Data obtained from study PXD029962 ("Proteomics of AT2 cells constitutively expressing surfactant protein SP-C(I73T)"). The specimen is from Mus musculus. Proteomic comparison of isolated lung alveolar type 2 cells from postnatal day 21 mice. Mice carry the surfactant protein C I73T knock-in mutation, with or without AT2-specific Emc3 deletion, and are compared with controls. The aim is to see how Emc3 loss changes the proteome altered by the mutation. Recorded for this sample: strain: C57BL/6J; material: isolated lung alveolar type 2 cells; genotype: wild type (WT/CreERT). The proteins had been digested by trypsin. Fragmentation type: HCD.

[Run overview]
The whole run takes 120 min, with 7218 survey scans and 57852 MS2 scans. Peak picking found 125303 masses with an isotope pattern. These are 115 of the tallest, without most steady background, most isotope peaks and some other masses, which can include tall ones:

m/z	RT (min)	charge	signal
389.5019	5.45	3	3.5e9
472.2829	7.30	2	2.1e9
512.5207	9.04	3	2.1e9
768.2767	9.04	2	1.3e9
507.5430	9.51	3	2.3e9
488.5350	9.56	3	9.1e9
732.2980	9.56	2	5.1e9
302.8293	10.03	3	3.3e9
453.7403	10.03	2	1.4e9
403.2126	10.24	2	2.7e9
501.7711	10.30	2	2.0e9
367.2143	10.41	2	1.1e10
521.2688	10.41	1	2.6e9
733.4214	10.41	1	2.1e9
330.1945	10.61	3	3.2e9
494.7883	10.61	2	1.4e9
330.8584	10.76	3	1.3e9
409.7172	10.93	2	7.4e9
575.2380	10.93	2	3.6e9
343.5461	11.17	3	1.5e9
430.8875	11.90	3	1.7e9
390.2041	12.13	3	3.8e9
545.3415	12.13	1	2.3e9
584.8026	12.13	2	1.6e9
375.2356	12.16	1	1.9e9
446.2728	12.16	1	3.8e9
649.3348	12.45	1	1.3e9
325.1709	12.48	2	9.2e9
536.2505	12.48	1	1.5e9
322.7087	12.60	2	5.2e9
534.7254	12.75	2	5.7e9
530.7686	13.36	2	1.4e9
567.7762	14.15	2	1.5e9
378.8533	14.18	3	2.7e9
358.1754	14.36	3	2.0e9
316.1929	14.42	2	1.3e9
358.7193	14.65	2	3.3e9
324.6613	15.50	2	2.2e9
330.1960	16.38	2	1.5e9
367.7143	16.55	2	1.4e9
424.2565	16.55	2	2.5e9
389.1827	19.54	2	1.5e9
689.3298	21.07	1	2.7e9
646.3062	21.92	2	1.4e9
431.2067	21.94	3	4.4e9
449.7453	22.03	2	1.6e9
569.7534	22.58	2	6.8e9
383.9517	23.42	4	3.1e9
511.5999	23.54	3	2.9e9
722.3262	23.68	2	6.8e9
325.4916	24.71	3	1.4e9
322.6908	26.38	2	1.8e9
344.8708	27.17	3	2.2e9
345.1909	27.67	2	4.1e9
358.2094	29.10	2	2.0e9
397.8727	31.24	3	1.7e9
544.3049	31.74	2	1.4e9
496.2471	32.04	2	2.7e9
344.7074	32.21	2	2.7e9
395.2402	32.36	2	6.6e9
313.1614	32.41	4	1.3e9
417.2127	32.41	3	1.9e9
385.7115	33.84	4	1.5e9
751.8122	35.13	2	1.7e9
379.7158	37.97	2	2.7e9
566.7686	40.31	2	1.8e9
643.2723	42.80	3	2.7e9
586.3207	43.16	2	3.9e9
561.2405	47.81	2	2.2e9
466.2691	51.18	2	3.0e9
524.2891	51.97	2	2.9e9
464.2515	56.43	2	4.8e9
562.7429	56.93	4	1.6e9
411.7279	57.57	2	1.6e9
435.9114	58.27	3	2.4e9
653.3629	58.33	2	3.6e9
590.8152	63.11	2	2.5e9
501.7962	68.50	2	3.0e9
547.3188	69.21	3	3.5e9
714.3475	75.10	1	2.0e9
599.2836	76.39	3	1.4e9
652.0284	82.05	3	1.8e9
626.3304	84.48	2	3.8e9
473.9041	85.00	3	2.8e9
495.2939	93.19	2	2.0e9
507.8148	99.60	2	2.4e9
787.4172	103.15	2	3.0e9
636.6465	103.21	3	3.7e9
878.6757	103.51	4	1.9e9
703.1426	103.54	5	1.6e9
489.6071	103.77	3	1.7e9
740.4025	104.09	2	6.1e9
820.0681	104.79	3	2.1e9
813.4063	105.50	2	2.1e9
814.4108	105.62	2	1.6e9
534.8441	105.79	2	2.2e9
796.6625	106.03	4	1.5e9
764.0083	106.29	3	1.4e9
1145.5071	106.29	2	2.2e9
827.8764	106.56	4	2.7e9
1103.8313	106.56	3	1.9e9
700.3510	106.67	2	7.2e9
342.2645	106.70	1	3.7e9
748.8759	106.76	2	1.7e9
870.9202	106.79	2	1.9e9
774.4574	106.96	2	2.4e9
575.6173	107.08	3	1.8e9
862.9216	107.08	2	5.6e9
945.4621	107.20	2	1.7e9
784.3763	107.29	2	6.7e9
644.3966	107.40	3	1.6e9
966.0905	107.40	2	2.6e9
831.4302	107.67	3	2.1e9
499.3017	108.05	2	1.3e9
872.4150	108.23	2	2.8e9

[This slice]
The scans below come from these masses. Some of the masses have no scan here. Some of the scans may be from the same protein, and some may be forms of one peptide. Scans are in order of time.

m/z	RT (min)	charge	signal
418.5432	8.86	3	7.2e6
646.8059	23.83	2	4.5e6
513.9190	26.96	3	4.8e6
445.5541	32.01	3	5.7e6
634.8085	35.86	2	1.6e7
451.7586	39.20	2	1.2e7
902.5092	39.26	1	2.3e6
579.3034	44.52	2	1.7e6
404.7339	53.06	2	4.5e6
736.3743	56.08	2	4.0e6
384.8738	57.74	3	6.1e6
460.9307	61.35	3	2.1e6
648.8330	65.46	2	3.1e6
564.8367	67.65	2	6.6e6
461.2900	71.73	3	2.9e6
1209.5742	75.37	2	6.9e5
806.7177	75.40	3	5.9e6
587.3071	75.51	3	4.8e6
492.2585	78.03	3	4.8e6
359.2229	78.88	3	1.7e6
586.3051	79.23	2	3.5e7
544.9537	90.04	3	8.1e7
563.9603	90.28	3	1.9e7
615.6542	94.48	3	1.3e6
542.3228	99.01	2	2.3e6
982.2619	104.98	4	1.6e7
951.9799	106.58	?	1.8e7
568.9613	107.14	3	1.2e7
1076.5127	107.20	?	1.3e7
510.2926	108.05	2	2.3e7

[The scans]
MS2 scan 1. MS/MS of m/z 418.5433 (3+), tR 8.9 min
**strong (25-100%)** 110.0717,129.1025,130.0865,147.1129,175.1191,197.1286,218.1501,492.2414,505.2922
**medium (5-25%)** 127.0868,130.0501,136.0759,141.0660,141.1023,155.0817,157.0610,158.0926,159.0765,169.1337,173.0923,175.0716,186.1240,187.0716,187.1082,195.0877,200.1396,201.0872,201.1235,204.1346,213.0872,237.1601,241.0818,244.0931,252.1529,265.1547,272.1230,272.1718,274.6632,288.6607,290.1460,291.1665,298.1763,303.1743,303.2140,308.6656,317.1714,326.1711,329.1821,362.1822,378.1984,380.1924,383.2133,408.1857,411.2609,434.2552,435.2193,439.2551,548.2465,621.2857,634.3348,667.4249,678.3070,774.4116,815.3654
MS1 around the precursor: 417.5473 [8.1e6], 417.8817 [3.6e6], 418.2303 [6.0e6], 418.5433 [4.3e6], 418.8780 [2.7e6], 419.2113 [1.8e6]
Call: TIYNLVDMER (tentative)
From: Integrator complex subunit 13 (IntS13, Q8QZV7), if the peptide is right
Peak assignments:
m/z 136.0759: imm(Y)
m/z 158.0926: y1-17
m/z 175.1191: y1
m/z 197.1286: b2-18
m/z 378.1984: b3
m/z 492.2414: b4

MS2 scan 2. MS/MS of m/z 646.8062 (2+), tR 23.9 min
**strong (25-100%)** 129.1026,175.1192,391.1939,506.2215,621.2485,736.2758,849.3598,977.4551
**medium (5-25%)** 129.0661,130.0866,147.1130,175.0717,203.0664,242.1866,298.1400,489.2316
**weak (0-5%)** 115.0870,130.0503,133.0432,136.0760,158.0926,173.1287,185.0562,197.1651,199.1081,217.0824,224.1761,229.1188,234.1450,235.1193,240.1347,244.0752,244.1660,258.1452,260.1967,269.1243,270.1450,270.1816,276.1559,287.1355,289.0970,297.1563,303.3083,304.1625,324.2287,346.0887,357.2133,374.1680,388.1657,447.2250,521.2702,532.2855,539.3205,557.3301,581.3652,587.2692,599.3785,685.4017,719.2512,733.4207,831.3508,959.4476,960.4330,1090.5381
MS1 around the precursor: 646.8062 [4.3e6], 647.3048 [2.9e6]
Call: DSIKLDDDSER (firm)
From: Cullin-associated NEDD8-dissociated protein 1 (Cand1, Q6ZQ38)
Peak assignments:
m/z 158.0926: y1-17
m/z 175.0717: a2
m/z 175.1192: y1
m/z 185.0562: b2-18
m/z 203.0664: b2
m/z 217.0824: int(SE)
m/z 229.1188: int(LD)
m/z 242.1866: int(IK)
m/z 287.1355: y2-17
m/z 298.1400: b3-18
m/z 304.1625: y2
m/z 346.0887: int(DDD)
m/z 357.2133: int(KLD)
m/z 374.1680: y3-17
m/z 391.1939: y3
m/z 489.2316: y8^2+
m/z 506.2215: y4
m/z 539.3205: b5-18
m/z 557.3301: b5
m/z 621.2485: y5
m/z 719.2512: y6-17
m/z 736.2758: y6
m/z 831.3508: y7-18
m/z 849.3598: y7
m/z 959.4476: y8-18
m/z 960.4330: y8-17
m/z 977.4551: y8
m/z 1090.5381: y9

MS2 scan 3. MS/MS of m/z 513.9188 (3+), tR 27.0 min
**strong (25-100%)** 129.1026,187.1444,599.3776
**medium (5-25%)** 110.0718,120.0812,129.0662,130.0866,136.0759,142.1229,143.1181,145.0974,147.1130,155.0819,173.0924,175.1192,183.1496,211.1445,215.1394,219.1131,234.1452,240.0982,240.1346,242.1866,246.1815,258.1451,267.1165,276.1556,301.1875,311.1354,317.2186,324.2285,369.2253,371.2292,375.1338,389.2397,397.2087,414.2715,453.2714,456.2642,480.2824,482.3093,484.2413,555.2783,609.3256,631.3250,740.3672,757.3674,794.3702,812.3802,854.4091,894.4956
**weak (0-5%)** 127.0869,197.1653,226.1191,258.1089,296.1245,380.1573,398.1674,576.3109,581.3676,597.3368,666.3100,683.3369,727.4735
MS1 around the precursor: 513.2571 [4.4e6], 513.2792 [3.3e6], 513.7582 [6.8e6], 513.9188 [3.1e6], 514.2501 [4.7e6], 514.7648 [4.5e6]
Call: not identified

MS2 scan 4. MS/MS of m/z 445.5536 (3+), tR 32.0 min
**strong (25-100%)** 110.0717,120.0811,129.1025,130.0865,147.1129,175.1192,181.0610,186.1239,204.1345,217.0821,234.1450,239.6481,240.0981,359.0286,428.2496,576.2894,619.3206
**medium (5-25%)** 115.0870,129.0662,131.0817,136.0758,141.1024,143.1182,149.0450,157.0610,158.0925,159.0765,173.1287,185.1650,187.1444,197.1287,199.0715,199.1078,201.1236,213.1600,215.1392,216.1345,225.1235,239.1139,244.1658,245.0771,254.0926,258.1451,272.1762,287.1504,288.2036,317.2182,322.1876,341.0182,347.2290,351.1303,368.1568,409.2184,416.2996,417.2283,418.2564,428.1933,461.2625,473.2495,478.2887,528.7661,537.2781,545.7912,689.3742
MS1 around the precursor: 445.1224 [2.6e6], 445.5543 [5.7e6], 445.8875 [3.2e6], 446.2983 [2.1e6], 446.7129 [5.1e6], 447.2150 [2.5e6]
Call: DEQQQLDFRR (good)
From: Inactive tyrosine-protein kinase 7 (Ptk7, Q8BKG3)
Peak assignments:
m/z 120.0811: imm(F)
m/z 158.0925: y1-17
m/z 175.1192: y1
m/z 217.0821: a2
m/z 239.6481: y3^2+
m/z 245.0771: b2
m/z 409.2184: y6-17^2+
m/z 461.2625: y3-17
m/z 473.2495: y7-17^2+
m/z 478.2887: y3
m/z 537.2781: y8-17^2+
m/z 545.7912: y8^2+
m/z 576.2894: y4-17
m/z 689.3742: y5-17

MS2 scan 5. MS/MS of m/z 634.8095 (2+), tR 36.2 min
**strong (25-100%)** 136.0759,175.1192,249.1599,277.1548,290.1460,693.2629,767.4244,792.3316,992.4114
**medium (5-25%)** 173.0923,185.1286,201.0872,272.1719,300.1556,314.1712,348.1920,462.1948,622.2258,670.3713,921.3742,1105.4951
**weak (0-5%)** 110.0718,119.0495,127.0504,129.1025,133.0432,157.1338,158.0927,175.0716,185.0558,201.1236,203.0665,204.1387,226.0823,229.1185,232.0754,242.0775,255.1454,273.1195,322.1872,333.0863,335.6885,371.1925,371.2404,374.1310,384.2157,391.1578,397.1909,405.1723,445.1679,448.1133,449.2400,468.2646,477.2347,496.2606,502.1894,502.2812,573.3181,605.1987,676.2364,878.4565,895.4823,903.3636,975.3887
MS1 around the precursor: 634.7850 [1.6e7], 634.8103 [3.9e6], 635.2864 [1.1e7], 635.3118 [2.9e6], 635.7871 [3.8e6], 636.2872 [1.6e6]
Call: DSGNQPPAMVPR (firm)
From: Glutathione S-transferase kappa 1 (Gstk1, Q9DCM2)
Peak assignments:
m/z 158.0927: y1-17
m/z 175.0716: a2
m/z 175.1192: y1
m/z 185.0558: b2-18
m/z 203.0665: b2
m/z 242.0775: b3-18
m/z 255.1454: y2-17
m/z 272.1719: y2
m/z 335.6885: y6^2+
m/z 371.2404: y3
m/z 374.1310: b4
m/z 384.2157: y7^2+
m/z 502.1894: b5
m/z 502.2812: y4
m/z 573.3181: y5
m/z 670.3713: y6
m/z 767.4244: y7
m/z 878.4565: y8-17
m/z 895.4823: y8
Probably co-isolated: YLAEVAC(+57.02)GDDR (2+, m/z 634.78): b2 277.1548, y2 290.1460, b3 348.1920, y3 405.1723, y4 462.1948, b4 477.2347, y5 622.2258, y6 693.2629, y7 792.3316, y8 921.3742, y9 992.4114, y10 1105.4951

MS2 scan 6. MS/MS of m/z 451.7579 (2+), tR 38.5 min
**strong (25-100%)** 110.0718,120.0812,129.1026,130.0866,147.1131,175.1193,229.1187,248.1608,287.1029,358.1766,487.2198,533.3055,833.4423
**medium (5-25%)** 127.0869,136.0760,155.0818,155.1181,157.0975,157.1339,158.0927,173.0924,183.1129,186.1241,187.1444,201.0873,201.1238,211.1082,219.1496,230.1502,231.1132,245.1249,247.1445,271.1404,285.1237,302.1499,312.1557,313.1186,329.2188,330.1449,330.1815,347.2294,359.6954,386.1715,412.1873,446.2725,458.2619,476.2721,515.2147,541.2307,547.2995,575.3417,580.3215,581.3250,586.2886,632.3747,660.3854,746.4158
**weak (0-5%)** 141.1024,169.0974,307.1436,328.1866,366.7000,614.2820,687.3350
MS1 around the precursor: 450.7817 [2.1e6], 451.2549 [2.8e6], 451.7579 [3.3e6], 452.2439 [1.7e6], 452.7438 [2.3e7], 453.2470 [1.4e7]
Call: GVNVSALSR (firm)
From: V-type proton ATPase catalytic subunit A (Atp6v1a, P50516)
Peak assignments:
m/z 129.1026: a2
m/z 157.0975: b2
m/z 158.0927: y1-17
m/z 175.1193: y1
m/z 245.1249: y2-17
m/z 271.1404: b3
m/z 446.2725: y4
m/z 533.3055: y5
m/z 632.3747: y6
m/z 746.4158: y7

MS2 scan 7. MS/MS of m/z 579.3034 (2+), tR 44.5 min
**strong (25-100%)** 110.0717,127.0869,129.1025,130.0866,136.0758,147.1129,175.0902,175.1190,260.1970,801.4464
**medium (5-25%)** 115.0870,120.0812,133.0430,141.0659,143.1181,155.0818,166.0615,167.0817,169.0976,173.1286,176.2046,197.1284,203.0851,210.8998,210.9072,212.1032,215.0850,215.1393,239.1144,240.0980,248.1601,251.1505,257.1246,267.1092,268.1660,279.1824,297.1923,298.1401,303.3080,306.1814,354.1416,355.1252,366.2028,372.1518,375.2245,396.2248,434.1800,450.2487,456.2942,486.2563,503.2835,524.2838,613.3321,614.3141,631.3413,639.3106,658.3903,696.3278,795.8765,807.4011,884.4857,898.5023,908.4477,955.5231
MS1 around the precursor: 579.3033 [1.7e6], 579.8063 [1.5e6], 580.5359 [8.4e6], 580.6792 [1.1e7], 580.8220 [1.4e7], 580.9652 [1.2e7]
Call: AMGPGIQQDIK (firm)
From: Serine/threonine-protein kinase mTOR (Mtor, Q9JLN9)
Peak assignments:
m/z 129.1025: y1-18
m/z 130.0866: y1-17
m/z 147.1129: y1
m/z 175.0902: a2
m/z 203.0851: b2
m/z 212.1032: int(GPG)
m/z 260.1970: y2
m/z 268.1660: int(PGI)
m/z 372.1518: int(QQD)
m/z 375.2245: y3
m/z 396.2248: int(PGIQ)
m/z 486.2563: y4-17
m/z 503.2835: y4
m/z 524.2838: int(PGIQQ)
m/z 613.3321: y5-18
m/z 614.3141: y5-17
m/z 631.3413: y5
m/z 639.3106: int(PGIQQD)
m/z 801.4464: y7
m/z 898.5023: y8
m/z 955.5231: y9

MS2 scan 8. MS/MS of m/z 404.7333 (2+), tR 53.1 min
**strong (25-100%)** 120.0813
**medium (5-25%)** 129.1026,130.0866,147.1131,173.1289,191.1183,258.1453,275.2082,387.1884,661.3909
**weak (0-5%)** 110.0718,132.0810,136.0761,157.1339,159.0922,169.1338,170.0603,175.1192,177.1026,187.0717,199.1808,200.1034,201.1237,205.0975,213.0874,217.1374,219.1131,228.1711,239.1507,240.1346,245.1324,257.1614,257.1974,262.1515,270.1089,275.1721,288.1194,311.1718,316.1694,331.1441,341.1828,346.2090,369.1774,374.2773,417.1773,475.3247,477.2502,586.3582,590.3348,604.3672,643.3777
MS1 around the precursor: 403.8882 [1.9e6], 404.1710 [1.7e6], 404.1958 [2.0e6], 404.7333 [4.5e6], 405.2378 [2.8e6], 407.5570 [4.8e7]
Call: FGETVKK (firm)
From: Glutathione S-transferase kappa 1 (Gstk1, Q9DCM2)
Peak assignments:
m/z 120.0813: imm(F)
m/z 129.1026: y1-18
m/z 130.0866: y1-17
m/z 147.1131: y1
m/z 173.1289: int(TV-28)
m/z 177.1026: a2
m/z 187.0717: int(GE)
m/z 201.1237: int(TV)
m/z 205.0975: b2
m/z 228.1711: int(VK)
m/z 257.1974: y2-18
m/z 270.1089: int(GET-18)
m/z 275.2082: y2
m/z 288.1194: int(GET)
m/z 374.2773: y3
m/z 387.1884: int(GETV)
m/z 417.1773: b4-18
m/z 475.3247: y4
m/z 586.3582: y5-18
m/z 604.3672: y5
m/z 643.3777: y6-18
m/z 661.3909: y6

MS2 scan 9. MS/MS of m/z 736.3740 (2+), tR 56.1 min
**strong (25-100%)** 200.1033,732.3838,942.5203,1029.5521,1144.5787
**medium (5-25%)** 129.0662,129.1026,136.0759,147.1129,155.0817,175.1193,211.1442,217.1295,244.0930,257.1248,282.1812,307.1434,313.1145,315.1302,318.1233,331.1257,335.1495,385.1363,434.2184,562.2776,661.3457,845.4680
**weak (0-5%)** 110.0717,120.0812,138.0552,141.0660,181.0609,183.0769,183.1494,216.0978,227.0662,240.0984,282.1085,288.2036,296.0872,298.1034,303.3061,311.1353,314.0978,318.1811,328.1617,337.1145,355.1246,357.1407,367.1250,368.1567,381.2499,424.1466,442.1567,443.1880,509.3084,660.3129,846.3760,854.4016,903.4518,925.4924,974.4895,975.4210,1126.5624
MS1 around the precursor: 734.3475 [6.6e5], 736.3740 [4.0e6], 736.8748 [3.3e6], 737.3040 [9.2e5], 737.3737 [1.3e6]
Call: AGAQDSPLAVQVC(+57.02)R (firm)
From: Growth factor receptor-bound protein 14 (Grb14, Q9JLM9)
Peak assignments:
m/z 129.0662: b2
m/z 175.1193: y1
m/z 183.1494: int(PL-28)
m/z 200.1033: b3
m/z 211.1442: int(PL)
m/z 216.0978: int(QD-28)
m/z 244.0930: int(QD)
m/z 257.1248: int(GAQ)
m/z 282.1812: int(PLA)
m/z 311.1353: b4-17
m/z 313.1145: int(QDS-18)
m/z 315.1302: int(AQD)
m/z 318.1233: y2-17
m/z 328.1617: b4
m/z 331.1257: int(QDS)
m/z 335.1495: y2
m/z 381.2499: int(PLAV)
m/z 434.2184: y3
m/z 443.1880: b5
m/z 509.3084: int(PLAVQ)
m/z 562.2776: y4
m/z 661.3457: y5
m/z 732.3838: y6
m/z 845.4680: y7
m/z 925.4924: y8-17
m/z 942.5203: y8
m/z 1029.5521: y9
m/z 1126.5624: y10-18
m/z 1144.5787: y10

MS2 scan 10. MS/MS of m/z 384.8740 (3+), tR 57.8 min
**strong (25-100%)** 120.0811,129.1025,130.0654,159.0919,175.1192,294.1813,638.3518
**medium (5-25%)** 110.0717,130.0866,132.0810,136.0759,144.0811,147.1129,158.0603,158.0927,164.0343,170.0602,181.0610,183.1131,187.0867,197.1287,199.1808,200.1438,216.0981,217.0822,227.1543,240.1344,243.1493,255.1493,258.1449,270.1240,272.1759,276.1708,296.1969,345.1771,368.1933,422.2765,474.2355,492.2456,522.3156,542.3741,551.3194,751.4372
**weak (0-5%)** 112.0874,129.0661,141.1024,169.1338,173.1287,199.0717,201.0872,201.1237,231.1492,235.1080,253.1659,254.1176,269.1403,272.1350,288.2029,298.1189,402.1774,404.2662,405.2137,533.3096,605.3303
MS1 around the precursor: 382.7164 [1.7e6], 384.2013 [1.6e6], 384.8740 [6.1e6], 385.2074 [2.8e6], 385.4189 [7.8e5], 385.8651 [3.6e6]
Call: SQWLSEKFK (firm)
From: Glutathione S-transferase Mu 2 (Gstm2, P15626) (or a close relative)
Peak assignments:
m/z 120.0811: imm(F)
m/z 129.1025: y1-18
m/z 130.0866: y1-17
m/z 147.1129: y1
m/z 159.0919: imm(W)
m/z 199.0717: b2-17
m/z 216.0981: b2
m/z 276.1708: y2-18
m/z 294.1813: y2
m/z 345.1771: int(SEK)
m/z 402.1774: b3
m/z 404.2662: y3-18
m/z 405.2137: int(EKF)
m/z 422.2765: y3
m/z 492.2456: int(SEKF)
m/z 533.3096: y4-18
m/z 551.3194: y4
m/z 638.3518: y5
m/z 751.4372: y6

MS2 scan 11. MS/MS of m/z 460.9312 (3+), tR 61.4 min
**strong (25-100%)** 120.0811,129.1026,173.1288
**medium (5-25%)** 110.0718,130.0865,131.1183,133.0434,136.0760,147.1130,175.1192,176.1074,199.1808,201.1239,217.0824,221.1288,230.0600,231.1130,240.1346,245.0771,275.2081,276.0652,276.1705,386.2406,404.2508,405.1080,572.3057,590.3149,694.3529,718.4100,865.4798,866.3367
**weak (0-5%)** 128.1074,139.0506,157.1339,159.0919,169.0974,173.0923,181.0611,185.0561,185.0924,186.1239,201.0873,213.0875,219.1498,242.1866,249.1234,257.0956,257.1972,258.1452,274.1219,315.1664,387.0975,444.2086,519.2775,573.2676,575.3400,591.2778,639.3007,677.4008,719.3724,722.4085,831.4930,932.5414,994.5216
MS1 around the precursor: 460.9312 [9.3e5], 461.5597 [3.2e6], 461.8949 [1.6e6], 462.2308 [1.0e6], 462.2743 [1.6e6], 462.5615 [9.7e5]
Call: TVFTTENSILKK (good)
From: CTP synthase 2 (Ctps2, P70303)
Peak assignments:
m/z 120.0811: imm(F)
m/z 129.1026: y1-18
m/z 130.0865: y1-17
m/z 147.1130: y1
m/z 173.1288: a2
m/z 201.1239: b2
m/z 257.1972: y2-18
m/z 275.2081: y2
m/z 315.1664: int(NSI)
m/z 444.2086: int(ENSI)
m/z 831.4930: y7
m/z 932.5414: y8

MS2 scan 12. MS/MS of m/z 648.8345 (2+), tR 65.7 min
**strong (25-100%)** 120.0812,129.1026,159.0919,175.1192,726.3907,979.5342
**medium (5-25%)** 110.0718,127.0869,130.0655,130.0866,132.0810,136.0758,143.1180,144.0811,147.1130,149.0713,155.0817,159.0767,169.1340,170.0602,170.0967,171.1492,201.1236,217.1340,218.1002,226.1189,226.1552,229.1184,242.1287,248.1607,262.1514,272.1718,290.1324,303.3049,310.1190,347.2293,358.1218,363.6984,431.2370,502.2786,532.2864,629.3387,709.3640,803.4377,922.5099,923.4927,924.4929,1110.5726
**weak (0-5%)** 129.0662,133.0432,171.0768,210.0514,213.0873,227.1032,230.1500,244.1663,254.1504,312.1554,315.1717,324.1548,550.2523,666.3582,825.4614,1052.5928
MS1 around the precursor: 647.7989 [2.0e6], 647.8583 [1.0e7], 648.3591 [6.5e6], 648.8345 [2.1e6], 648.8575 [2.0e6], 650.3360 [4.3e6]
Call: WMGPVPPTANAR (firm)
From: Glutathione S-transferase kappa 1 (Gstk1, Q9DCM2)
Peak assignments:
m/z 159.0919: imm(W)
m/z 175.1192: y1
m/z 254.1504: int(GPV)
m/z 290.1324: a2
m/z 315.1717: y6^2+
m/z 363.6984: y7^2+
m/z 431.2370: y4
m/z 532.2864: y5
m/z 629.3387: y6
m/z 709.3640: y7-17
m/z 726.3907: y7
m/z 825.4614: y8
m/z 922.5099: y9
m/z 979.5342: y10
m/z 1110.5726: y11

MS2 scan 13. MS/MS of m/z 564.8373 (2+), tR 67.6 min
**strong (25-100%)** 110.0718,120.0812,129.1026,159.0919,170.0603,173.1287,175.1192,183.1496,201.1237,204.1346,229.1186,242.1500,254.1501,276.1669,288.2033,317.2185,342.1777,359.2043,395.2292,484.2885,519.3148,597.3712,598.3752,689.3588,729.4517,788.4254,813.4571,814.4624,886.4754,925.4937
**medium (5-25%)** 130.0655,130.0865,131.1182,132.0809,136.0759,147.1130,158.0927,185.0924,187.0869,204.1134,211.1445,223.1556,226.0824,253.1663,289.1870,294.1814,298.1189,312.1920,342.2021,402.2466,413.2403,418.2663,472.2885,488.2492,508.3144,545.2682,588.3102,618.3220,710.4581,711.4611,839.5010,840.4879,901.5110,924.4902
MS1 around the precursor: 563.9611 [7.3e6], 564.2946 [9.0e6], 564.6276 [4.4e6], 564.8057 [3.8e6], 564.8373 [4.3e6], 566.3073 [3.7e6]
Call: ASLQPITTLGK (firm)
From: Inactive tyrosine-protein kinase 7 (Ptk7, Q8BKG3)
Peak assignments:
m/z 129.1026: y1-18
m/z 130.0865: y1-17
m/z 147.1130: y1
m/z 204.1346: y2
m/z 254.1501: b3-18
m/z 317.2185: y3
m/z 418.2663: y4
m/z 519.3148: y5
m/z 729.4517: y7
m/z 839.5010: y8-18
m/z 840.4879: y8-17

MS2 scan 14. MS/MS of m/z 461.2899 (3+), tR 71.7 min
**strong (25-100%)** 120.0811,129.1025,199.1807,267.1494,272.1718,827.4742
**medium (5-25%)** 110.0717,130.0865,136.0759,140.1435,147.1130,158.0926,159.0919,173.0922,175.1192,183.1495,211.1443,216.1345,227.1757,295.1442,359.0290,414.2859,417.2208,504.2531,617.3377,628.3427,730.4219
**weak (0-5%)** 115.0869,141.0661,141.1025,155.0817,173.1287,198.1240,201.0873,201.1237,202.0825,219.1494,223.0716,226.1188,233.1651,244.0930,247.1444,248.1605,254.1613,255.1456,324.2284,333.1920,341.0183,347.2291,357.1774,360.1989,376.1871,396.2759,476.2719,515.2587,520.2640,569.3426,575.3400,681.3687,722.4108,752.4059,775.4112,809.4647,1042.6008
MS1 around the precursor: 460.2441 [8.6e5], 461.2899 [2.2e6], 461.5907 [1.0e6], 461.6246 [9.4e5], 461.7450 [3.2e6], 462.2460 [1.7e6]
Call: ILLSKPLLSGGAGR (firm)
From: Protein kinase C binding protein 1 (Zmynd8, Q80Y82)
Peak assignments:
m/z 158.0926: y1-17
m/z 175.1192: y1
m/z 199.1807: a2
m/z 202.0825: int(SGG)
m/z 227.1757: b2
m/z 324.2284: int(PLL)
m/z 360.1989: y4
m/z 417.2208: y5
m/z 504.2531: y6
m/z 569.3426: y12-18^2+
m/z 617.3377: y7
m/z 730.4219: y8
m/z 809.4647: y9-18
m/z 827.4742: y9
m/z 1042.6008: y11

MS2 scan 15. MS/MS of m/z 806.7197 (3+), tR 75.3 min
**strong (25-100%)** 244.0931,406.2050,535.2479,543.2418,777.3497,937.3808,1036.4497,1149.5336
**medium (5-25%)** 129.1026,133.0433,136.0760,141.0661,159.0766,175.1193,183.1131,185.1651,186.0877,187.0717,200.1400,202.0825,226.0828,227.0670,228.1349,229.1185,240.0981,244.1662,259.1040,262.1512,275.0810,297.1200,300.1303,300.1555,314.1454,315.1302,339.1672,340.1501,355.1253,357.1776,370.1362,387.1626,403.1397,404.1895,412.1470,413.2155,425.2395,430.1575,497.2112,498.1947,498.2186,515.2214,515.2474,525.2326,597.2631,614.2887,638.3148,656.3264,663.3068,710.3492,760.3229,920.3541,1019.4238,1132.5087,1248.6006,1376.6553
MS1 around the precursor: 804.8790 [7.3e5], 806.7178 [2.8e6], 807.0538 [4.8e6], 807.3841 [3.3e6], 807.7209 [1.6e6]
Call: GEQDLISNGQQVLVC(+57.02)NQEGSSR (firm)
From: ATP-dependent (S)-NAD(P)H-hydrate dehydratase (Naxd, Q9CZ42)
Peak assignments:
m/z 133.0433: imm(C(cam))
m/z 159.0766: a2
m/z 175.1193: y1
m/z 186.0877: int(GQ)
m/z 187.0717: b2
m/z 200.1400: int(QV-28)
m/z 202.0825: int(SN)
m/z 228.1349: int(QV)
m/z 229.1185: int(DL)
m/z 244.0931: int(QD)
m/z 259.1040: int(SNG)
m/z 262.1512: y2
m/z 275.0810: int(C(+57.02)N)
m/z 297.1200: b3-18
m/z 300.1303: int(NGQ)
m/z 314.1454: int(GQQ)
m/z 315.1302: b3
m/z 357.1776: int(QDL)
m/z 387.1626: int(SNGQ)
m/z 403.1397: int(C(+57.02)NQ)
m/z 406.2050: y4
m/z 412.1470: b4-18
m/z 413.2155: int(GQQV)
m/z 430.1575: b4
m/z 515.2474: a5
m/z 525.2326: b5-18
m/z 535.2479: y5
m/z 543.2418: b5
m/z 638.3148: b6-18
m/z 656.3264: b6
m/z 663.3068: y6
m/z 760.3229: y7-17
m/z 777.3497: y7
m/z 920.3541: y8-17
m/z 937.3808: y8
m/z 1019.4238: y9-17
m/z 1036.4497: y9
m/z 1132.5087: y10-17
m/z 1149.5336: y10
m/z 1248.6006: y11
m/z 1376.6553: y12

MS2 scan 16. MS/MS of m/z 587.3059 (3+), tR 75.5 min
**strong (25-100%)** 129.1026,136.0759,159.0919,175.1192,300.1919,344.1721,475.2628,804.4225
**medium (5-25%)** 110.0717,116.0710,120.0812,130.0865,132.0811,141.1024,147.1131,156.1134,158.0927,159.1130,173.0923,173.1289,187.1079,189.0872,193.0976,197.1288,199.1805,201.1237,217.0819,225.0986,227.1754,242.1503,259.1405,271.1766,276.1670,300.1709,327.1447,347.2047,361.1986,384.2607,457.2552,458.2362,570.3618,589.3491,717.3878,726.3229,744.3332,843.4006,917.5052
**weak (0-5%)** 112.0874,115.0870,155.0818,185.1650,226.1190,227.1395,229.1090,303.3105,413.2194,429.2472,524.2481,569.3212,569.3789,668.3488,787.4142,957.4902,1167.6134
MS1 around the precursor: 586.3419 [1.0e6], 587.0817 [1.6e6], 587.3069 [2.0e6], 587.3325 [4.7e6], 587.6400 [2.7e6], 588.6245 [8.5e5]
Call: GYVEHSAVLSELQATR (firm)
From: Coiled-coil domain-containing protein 40 (Ccdc40, Q8BI79)
Peak assignments:
m/z 110.0717: imm(H)
m/z 112.0874: imm(R-17)
m/z 136.0759: imm(Y)
m/z 155.0818: int(AT-18)
m/z 158.0927: y1-17
m/z 173.0923: int(AT)
m/z 173.1289: int(LS-28)
m/z 175.1192: y1
m/z 189.0872: int(SE-28)
m/z 193.0976: a2
m/z 201.1237: int(LS)
m/z 217.0819: int(SE)
m/z 225.0986: int(HS)
m/z 242.1503: int(LQ)
m/z 259.1405: y2-17
m/z 276.1670: y2
m/z 300.1919: int(VLS)
m/z 347.2047: y3
m/z 457.2552: y4-18
m/z 458.2362: y4-17
m/z 475.2628: y4
m/z 717.3878: y6
m/z 726.3229: b7-18
m/z 744.3332: b7
m/z 804.4225: y7
m/z 843.4006: b8
m/z 917.5052: y8

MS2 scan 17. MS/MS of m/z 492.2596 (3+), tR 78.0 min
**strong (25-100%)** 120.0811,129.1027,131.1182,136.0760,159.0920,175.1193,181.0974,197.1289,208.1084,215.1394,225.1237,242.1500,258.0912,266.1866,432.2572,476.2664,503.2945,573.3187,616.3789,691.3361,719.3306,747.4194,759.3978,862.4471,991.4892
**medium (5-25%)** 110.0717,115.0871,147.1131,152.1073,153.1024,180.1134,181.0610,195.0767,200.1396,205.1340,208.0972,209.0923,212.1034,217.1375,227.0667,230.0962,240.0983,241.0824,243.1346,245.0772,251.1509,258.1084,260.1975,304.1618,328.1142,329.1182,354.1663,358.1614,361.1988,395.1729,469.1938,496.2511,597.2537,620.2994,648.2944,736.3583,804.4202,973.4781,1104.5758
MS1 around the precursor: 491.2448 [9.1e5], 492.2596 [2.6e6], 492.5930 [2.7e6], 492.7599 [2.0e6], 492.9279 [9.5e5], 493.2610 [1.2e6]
Call: IQELEDMLAKER (firm)
From: Lamin-B1 (Lmnb1, P14733)
Peak assignments:
m/z 175.1193: y1
m/z 225.1237: b2-17
m/z 242.1500: b2
m/z 304.1618: y2
m/z 354.1663: b3-17
m/z 358.1614: int(LED)
m/z 432.2572: y3
m/z 496.2511: y8^2+
m/z 503.2945: y4
m/z 616.3789: y5
m/z 747.4194: y6
m/z 862.4471: y7
m/z 973.4781: y8-18
m/z 991.4892: y8
m/z 1104.5758: y9

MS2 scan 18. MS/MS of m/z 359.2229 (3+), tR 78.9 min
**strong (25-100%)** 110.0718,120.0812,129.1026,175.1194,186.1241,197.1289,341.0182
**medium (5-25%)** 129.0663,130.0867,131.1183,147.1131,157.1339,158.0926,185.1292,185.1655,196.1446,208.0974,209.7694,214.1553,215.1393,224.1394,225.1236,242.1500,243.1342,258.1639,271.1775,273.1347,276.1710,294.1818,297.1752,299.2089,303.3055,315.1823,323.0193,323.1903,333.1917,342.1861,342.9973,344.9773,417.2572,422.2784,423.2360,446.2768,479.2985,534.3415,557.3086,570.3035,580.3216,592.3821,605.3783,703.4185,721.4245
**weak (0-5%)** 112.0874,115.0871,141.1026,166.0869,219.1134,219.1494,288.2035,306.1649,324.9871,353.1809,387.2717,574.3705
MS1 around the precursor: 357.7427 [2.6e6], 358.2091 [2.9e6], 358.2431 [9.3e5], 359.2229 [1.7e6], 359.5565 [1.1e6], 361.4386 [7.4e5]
Call: LQIELGKFK (firm)
From: Lamin-B1 (Lmnb1, P14733)
Peak assignments:
m/z 120.0812: imm(F)
m/z 129.1026: y1-18
m/z 130.0867: y1-17
m/z 147.1131: y1
m/z 214.1553: a2
m/z 224.1394: b2-18
m/z 225.1236: b2-17
m/z 242.1500: b2
m/z 276.1710: y2-18
m/z 294.1818: y2
m/z 299.2089: int(LGK)
m/z 333.1917: int(GKF)
m/z 422.2784: y3
m/z 446.2768: int(LGKF)
m/z 479.2985: y4
m/z 592.3821: y5
m/z 703.4185: y6-18
m/z 721.4245: y6

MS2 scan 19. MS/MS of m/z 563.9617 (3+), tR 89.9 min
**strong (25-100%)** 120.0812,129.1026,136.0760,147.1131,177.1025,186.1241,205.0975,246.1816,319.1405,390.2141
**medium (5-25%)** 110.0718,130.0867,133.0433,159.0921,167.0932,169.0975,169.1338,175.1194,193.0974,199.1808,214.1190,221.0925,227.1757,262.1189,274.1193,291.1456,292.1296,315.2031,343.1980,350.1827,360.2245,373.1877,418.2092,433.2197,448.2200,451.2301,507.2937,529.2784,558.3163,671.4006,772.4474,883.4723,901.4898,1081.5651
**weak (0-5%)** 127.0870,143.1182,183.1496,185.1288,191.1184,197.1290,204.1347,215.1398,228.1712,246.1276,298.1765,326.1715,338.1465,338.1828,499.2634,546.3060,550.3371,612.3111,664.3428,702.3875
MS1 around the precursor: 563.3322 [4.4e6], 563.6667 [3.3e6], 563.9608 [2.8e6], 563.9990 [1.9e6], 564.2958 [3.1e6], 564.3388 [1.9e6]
Call: YGAFGLPTTVAH(+57.02)VDGK (speculative)
From: Glutathione S-transferase kappa 1 (Gstk1, Q9DCM2), if the peptide is right
Peak assignments:
m/z 110.0718: imm(H)
m/z 120.0812: imm(F)
m/z 129.1026: y1-18
m/z 130.0867: y1-17
m/z 136.0760: imm(Y)
m/z 147.1131: y1
m/z 186.1241: y2-18
m/z 193.0974: a2
m/z 204.1347: y2
m/z 221.0925: b2
m/z 274.1193: b3-18
m/z 292.1296: b3
m/z 612.3111: y5
m/z 664.3428: int(PTTVAH(+57.02))
m/z 883.4723: y8
m/z 1081.5651: y10

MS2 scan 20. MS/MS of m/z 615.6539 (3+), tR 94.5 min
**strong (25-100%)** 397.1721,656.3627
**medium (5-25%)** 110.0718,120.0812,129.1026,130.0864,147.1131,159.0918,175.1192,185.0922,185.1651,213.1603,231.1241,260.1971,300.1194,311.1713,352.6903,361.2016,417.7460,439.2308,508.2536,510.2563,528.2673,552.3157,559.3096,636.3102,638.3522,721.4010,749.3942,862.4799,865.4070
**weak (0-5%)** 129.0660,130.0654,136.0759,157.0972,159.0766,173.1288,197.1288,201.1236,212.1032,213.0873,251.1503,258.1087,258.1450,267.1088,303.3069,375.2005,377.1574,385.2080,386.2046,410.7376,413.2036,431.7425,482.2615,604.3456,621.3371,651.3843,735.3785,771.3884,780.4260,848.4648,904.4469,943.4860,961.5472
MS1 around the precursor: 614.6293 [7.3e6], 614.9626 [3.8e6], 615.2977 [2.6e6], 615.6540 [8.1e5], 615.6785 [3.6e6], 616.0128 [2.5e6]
Call: none found

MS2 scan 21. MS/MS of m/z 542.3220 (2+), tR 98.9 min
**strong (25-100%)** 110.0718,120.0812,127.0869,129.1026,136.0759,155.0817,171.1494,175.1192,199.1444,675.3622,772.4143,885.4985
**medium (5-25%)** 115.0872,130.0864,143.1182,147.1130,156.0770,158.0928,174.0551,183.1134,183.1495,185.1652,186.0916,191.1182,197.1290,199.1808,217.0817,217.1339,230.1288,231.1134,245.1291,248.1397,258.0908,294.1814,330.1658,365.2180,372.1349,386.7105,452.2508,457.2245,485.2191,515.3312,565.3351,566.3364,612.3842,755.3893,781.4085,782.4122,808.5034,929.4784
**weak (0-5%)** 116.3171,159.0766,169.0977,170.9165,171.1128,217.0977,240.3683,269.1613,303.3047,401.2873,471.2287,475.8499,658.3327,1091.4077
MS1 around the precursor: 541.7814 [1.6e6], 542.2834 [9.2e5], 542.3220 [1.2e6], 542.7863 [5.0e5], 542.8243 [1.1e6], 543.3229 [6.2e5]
Call: VVLPC(+57.02)NLLR (firm)
From: DNA-directed RNA polymerase II subunit RPB1 (Polr2a, P08775)
Peak assignments:
m/z 158.0928: y1-17
m/z 171.1494: a2
m/z 175.1192: y1
m/z 199.1444: b2
m/z 372.1349: int(PC(+57.02)N)
m/z 386.7105: y6^2+
m/z 401.2873: y3
m/z 485.2191: int(LPC(+57.02)N)
m/z 515.3312: y4
m/z 658.3327: y5-17
m/z 675.3622: y5
m/z 755.3893: y6-17
m/z 772.4143: y6
m/z 885.4985: y7
Probably co-isolated: GPFSEISAFK (2+, m/z 541.78): y1 147.1130, b2 155.0817, y2 294.1814, y3 365.2180, y4 452.2508, y5 565.3351, y7 781.4085

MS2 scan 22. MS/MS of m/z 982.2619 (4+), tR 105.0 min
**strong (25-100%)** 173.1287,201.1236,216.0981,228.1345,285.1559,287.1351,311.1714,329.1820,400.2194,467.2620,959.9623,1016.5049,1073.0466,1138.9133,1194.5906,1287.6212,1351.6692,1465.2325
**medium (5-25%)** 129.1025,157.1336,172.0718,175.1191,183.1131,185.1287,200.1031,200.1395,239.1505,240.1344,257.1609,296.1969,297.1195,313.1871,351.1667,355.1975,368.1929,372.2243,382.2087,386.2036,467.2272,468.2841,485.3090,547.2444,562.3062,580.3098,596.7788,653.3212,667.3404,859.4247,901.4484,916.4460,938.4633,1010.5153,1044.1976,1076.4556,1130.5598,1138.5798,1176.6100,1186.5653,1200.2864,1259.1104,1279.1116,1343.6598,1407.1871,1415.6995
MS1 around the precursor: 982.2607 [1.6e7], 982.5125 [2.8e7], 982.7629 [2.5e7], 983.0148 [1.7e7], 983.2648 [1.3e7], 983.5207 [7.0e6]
Call: LSQALGNITVVQKGEQDLISNGQQVLVC(+57.02)NQEGSSRR (firm)
From: ATP-dependent (S)-NAD(P)H-hydrate dehydratase (Naxd, Q9CZ42)
Peak assignments:
m/z 157.1336: int(AL-28)
m/z 172.0718: int(GN)
m/z 173.1287: a2
m/z 175.1191: y1
m/z 183.1131: b2-18
m/z 185.1287: int(AL)
m/z 200.1031: int(QA)
m/z 200.1395: int(NI-28)
m/z 201.1236: b2
m/z 216.0981: int(SQ)
m/z 228.1345: int(NI)
m/z 257.1609: int(QK)
m/z 285.1559: int(LGN)
m/z 287.1351: int(SQA)
m/z 311.1714: b3-18
m/z 313.1871: int(QAL)
m/z 329.1820: b3
m/z 372.2243: a4
m/z 382.2087: b4-18
m/z 386.2036: int(GNIT)
m/z 400.2194: b4
m/z 467.2272: y8^2+
m/z 547.2444: y9^2+
m/z 562.3062: y5
m/z 596.7788: y10^2+
m/z 653.3212: y11^2+
m/z 667.3404: b7-17
m/z 859.4247: y15^2+
m/z 901.4484: y24^3+
m/z 916.4460: y16^2+
m/z 959.9623: y17^2+
m/z 1016.5049: y18^2+
m/z 1073.0466: y19^2+
m/z 1076.4556: y9-17
m/z 1130.5598: y20^2+
m/z 1138.5798: y31^3+
m/z 1138.9133: y31^3+ M+1
m/z 1194.5906: y21^2+
m/z 1259.1104: y22^2+
m/z 1279.1116: y23-17^2+
m/z 1287.6212: y23^2+
m/z 1351.6692: y24^2+
m/z 1407.1871: y25-17^2+
m/z 1415.6995: y25^2+
m/z 1465.2325: y26^2+

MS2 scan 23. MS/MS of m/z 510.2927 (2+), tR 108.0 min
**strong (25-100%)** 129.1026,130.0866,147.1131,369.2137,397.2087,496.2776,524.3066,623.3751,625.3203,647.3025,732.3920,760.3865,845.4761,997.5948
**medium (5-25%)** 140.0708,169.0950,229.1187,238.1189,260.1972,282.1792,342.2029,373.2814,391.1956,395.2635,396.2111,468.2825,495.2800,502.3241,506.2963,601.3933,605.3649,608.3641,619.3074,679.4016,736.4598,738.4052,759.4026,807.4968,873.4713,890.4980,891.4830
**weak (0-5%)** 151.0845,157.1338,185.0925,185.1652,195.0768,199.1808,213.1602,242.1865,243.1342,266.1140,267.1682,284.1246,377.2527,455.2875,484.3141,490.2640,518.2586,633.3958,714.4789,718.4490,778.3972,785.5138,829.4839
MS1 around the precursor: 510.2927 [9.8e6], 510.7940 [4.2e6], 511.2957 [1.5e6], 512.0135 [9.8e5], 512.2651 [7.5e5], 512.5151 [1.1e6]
Call: GITM(+15.99)VELIK (good)
From: Glutamate receptor interacting protein 2 (Grip2, G3XA20)
Peak assignments:
m/z 129.1026: y1-18
m/z 130.0866: y1-17
m/z 147.1131: y1
m/z 242.1865: y2-18
m/z 260.1972: y2
m/z 342.2029: int(VEL)
m/z 373.2814: y3
m/z 455.2875: int(VELI)
m/z 484.3141: y4-18
m/z 502.3241: y4
m/z 601.3933: y5
m/z 647.3025: b6
m/z 732.3920: a7
m/z 760.3865: b7
m/z 845.4761: a8
m/z 873.4713: b8

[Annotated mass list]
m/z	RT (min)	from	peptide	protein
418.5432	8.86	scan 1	TIYNLVDMER (only a guess)	IntS13, if the peptide is right
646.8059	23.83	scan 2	DSIKLDDDSER	Cand1
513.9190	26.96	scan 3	no label	-
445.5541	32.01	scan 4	DEQQQLDFRR	Ptk7
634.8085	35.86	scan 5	DSGNQPPAMVPR	Gstk1
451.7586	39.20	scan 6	GVNVSALSR	Atp6v1a
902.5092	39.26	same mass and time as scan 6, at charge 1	GVNVSALSR	Atp6v1a
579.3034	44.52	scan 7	AMGPGIQQDIK	Mtor
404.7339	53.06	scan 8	FGETVKK	Gstk1
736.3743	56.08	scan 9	AGAQDSPLAVQVC(+57.02)R	Grb14
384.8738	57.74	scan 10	SQWLSEKFK	Gstm2 (or a close relative)
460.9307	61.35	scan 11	TVFTTENSILKK	Ctps2
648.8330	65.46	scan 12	WMGPVPPTANAR	Gstk1
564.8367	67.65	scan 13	ASLQPITTLGK	Ptk7
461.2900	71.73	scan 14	ILLSKPLLSGGAGR	Zmynd8
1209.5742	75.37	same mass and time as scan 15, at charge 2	GEQDLISNGQQVLVC(+57.02)NQEGSSR	Naxd
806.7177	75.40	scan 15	GEQDLISNGQQVLVC(+57.02)NQEGSSR	Naxd
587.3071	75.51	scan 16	GYVEHSAVLSELQATR	Ccdc40
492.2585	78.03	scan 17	IQELEDMLAKER	Lmnb1
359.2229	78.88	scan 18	LQIELGKFK	Lmnb1
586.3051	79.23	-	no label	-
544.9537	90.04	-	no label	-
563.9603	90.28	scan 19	YGAFGLPTTVAH(+57.02)VDGK (only a guess)	Gstk1, if the peptide is right
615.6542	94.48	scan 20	no label	-
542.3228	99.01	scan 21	VVLPC(+57.02)NLLR	Polr2a
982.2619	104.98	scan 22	LSQALGNITVVQKGEQDLISNGQQVLVC(+57.02)NQEGSSRR	Naxd
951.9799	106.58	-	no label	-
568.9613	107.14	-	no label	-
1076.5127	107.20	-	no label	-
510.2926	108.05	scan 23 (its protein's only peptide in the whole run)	GITM(+15.99)VELIK	Grip2 (rests on one peptide)

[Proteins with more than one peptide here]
- Scans 4 and 13: 2 peptides of Inactive tyrosine-protein kinase 7 (Ptk7, Q8BKG3). These scans cover residues 786-796 and 828-837 of its 1062 residues.
- Scans 5, 8 and 12: 3 peptides of Glutathione S-transferase kappa 1 (Gstk1, Q9DCM2). These scans cover residues 50-61, 88-94 and 214-225 of its 226 residues. Scan 19 may belong here too.
- Scans 15 and 22: 2 peptides of ATP-dependent (S)-NAD(P)H-hydrate dehydratase (Naxd, Q9CZ42). These scans cover residues 230-265 of its 343 residues.
- Scans 17 and 18: 2 peptides of Lamin-B1 (Lmnb1, P14733). These scans cover residues 104-112 and 322-333 of its 588 residues.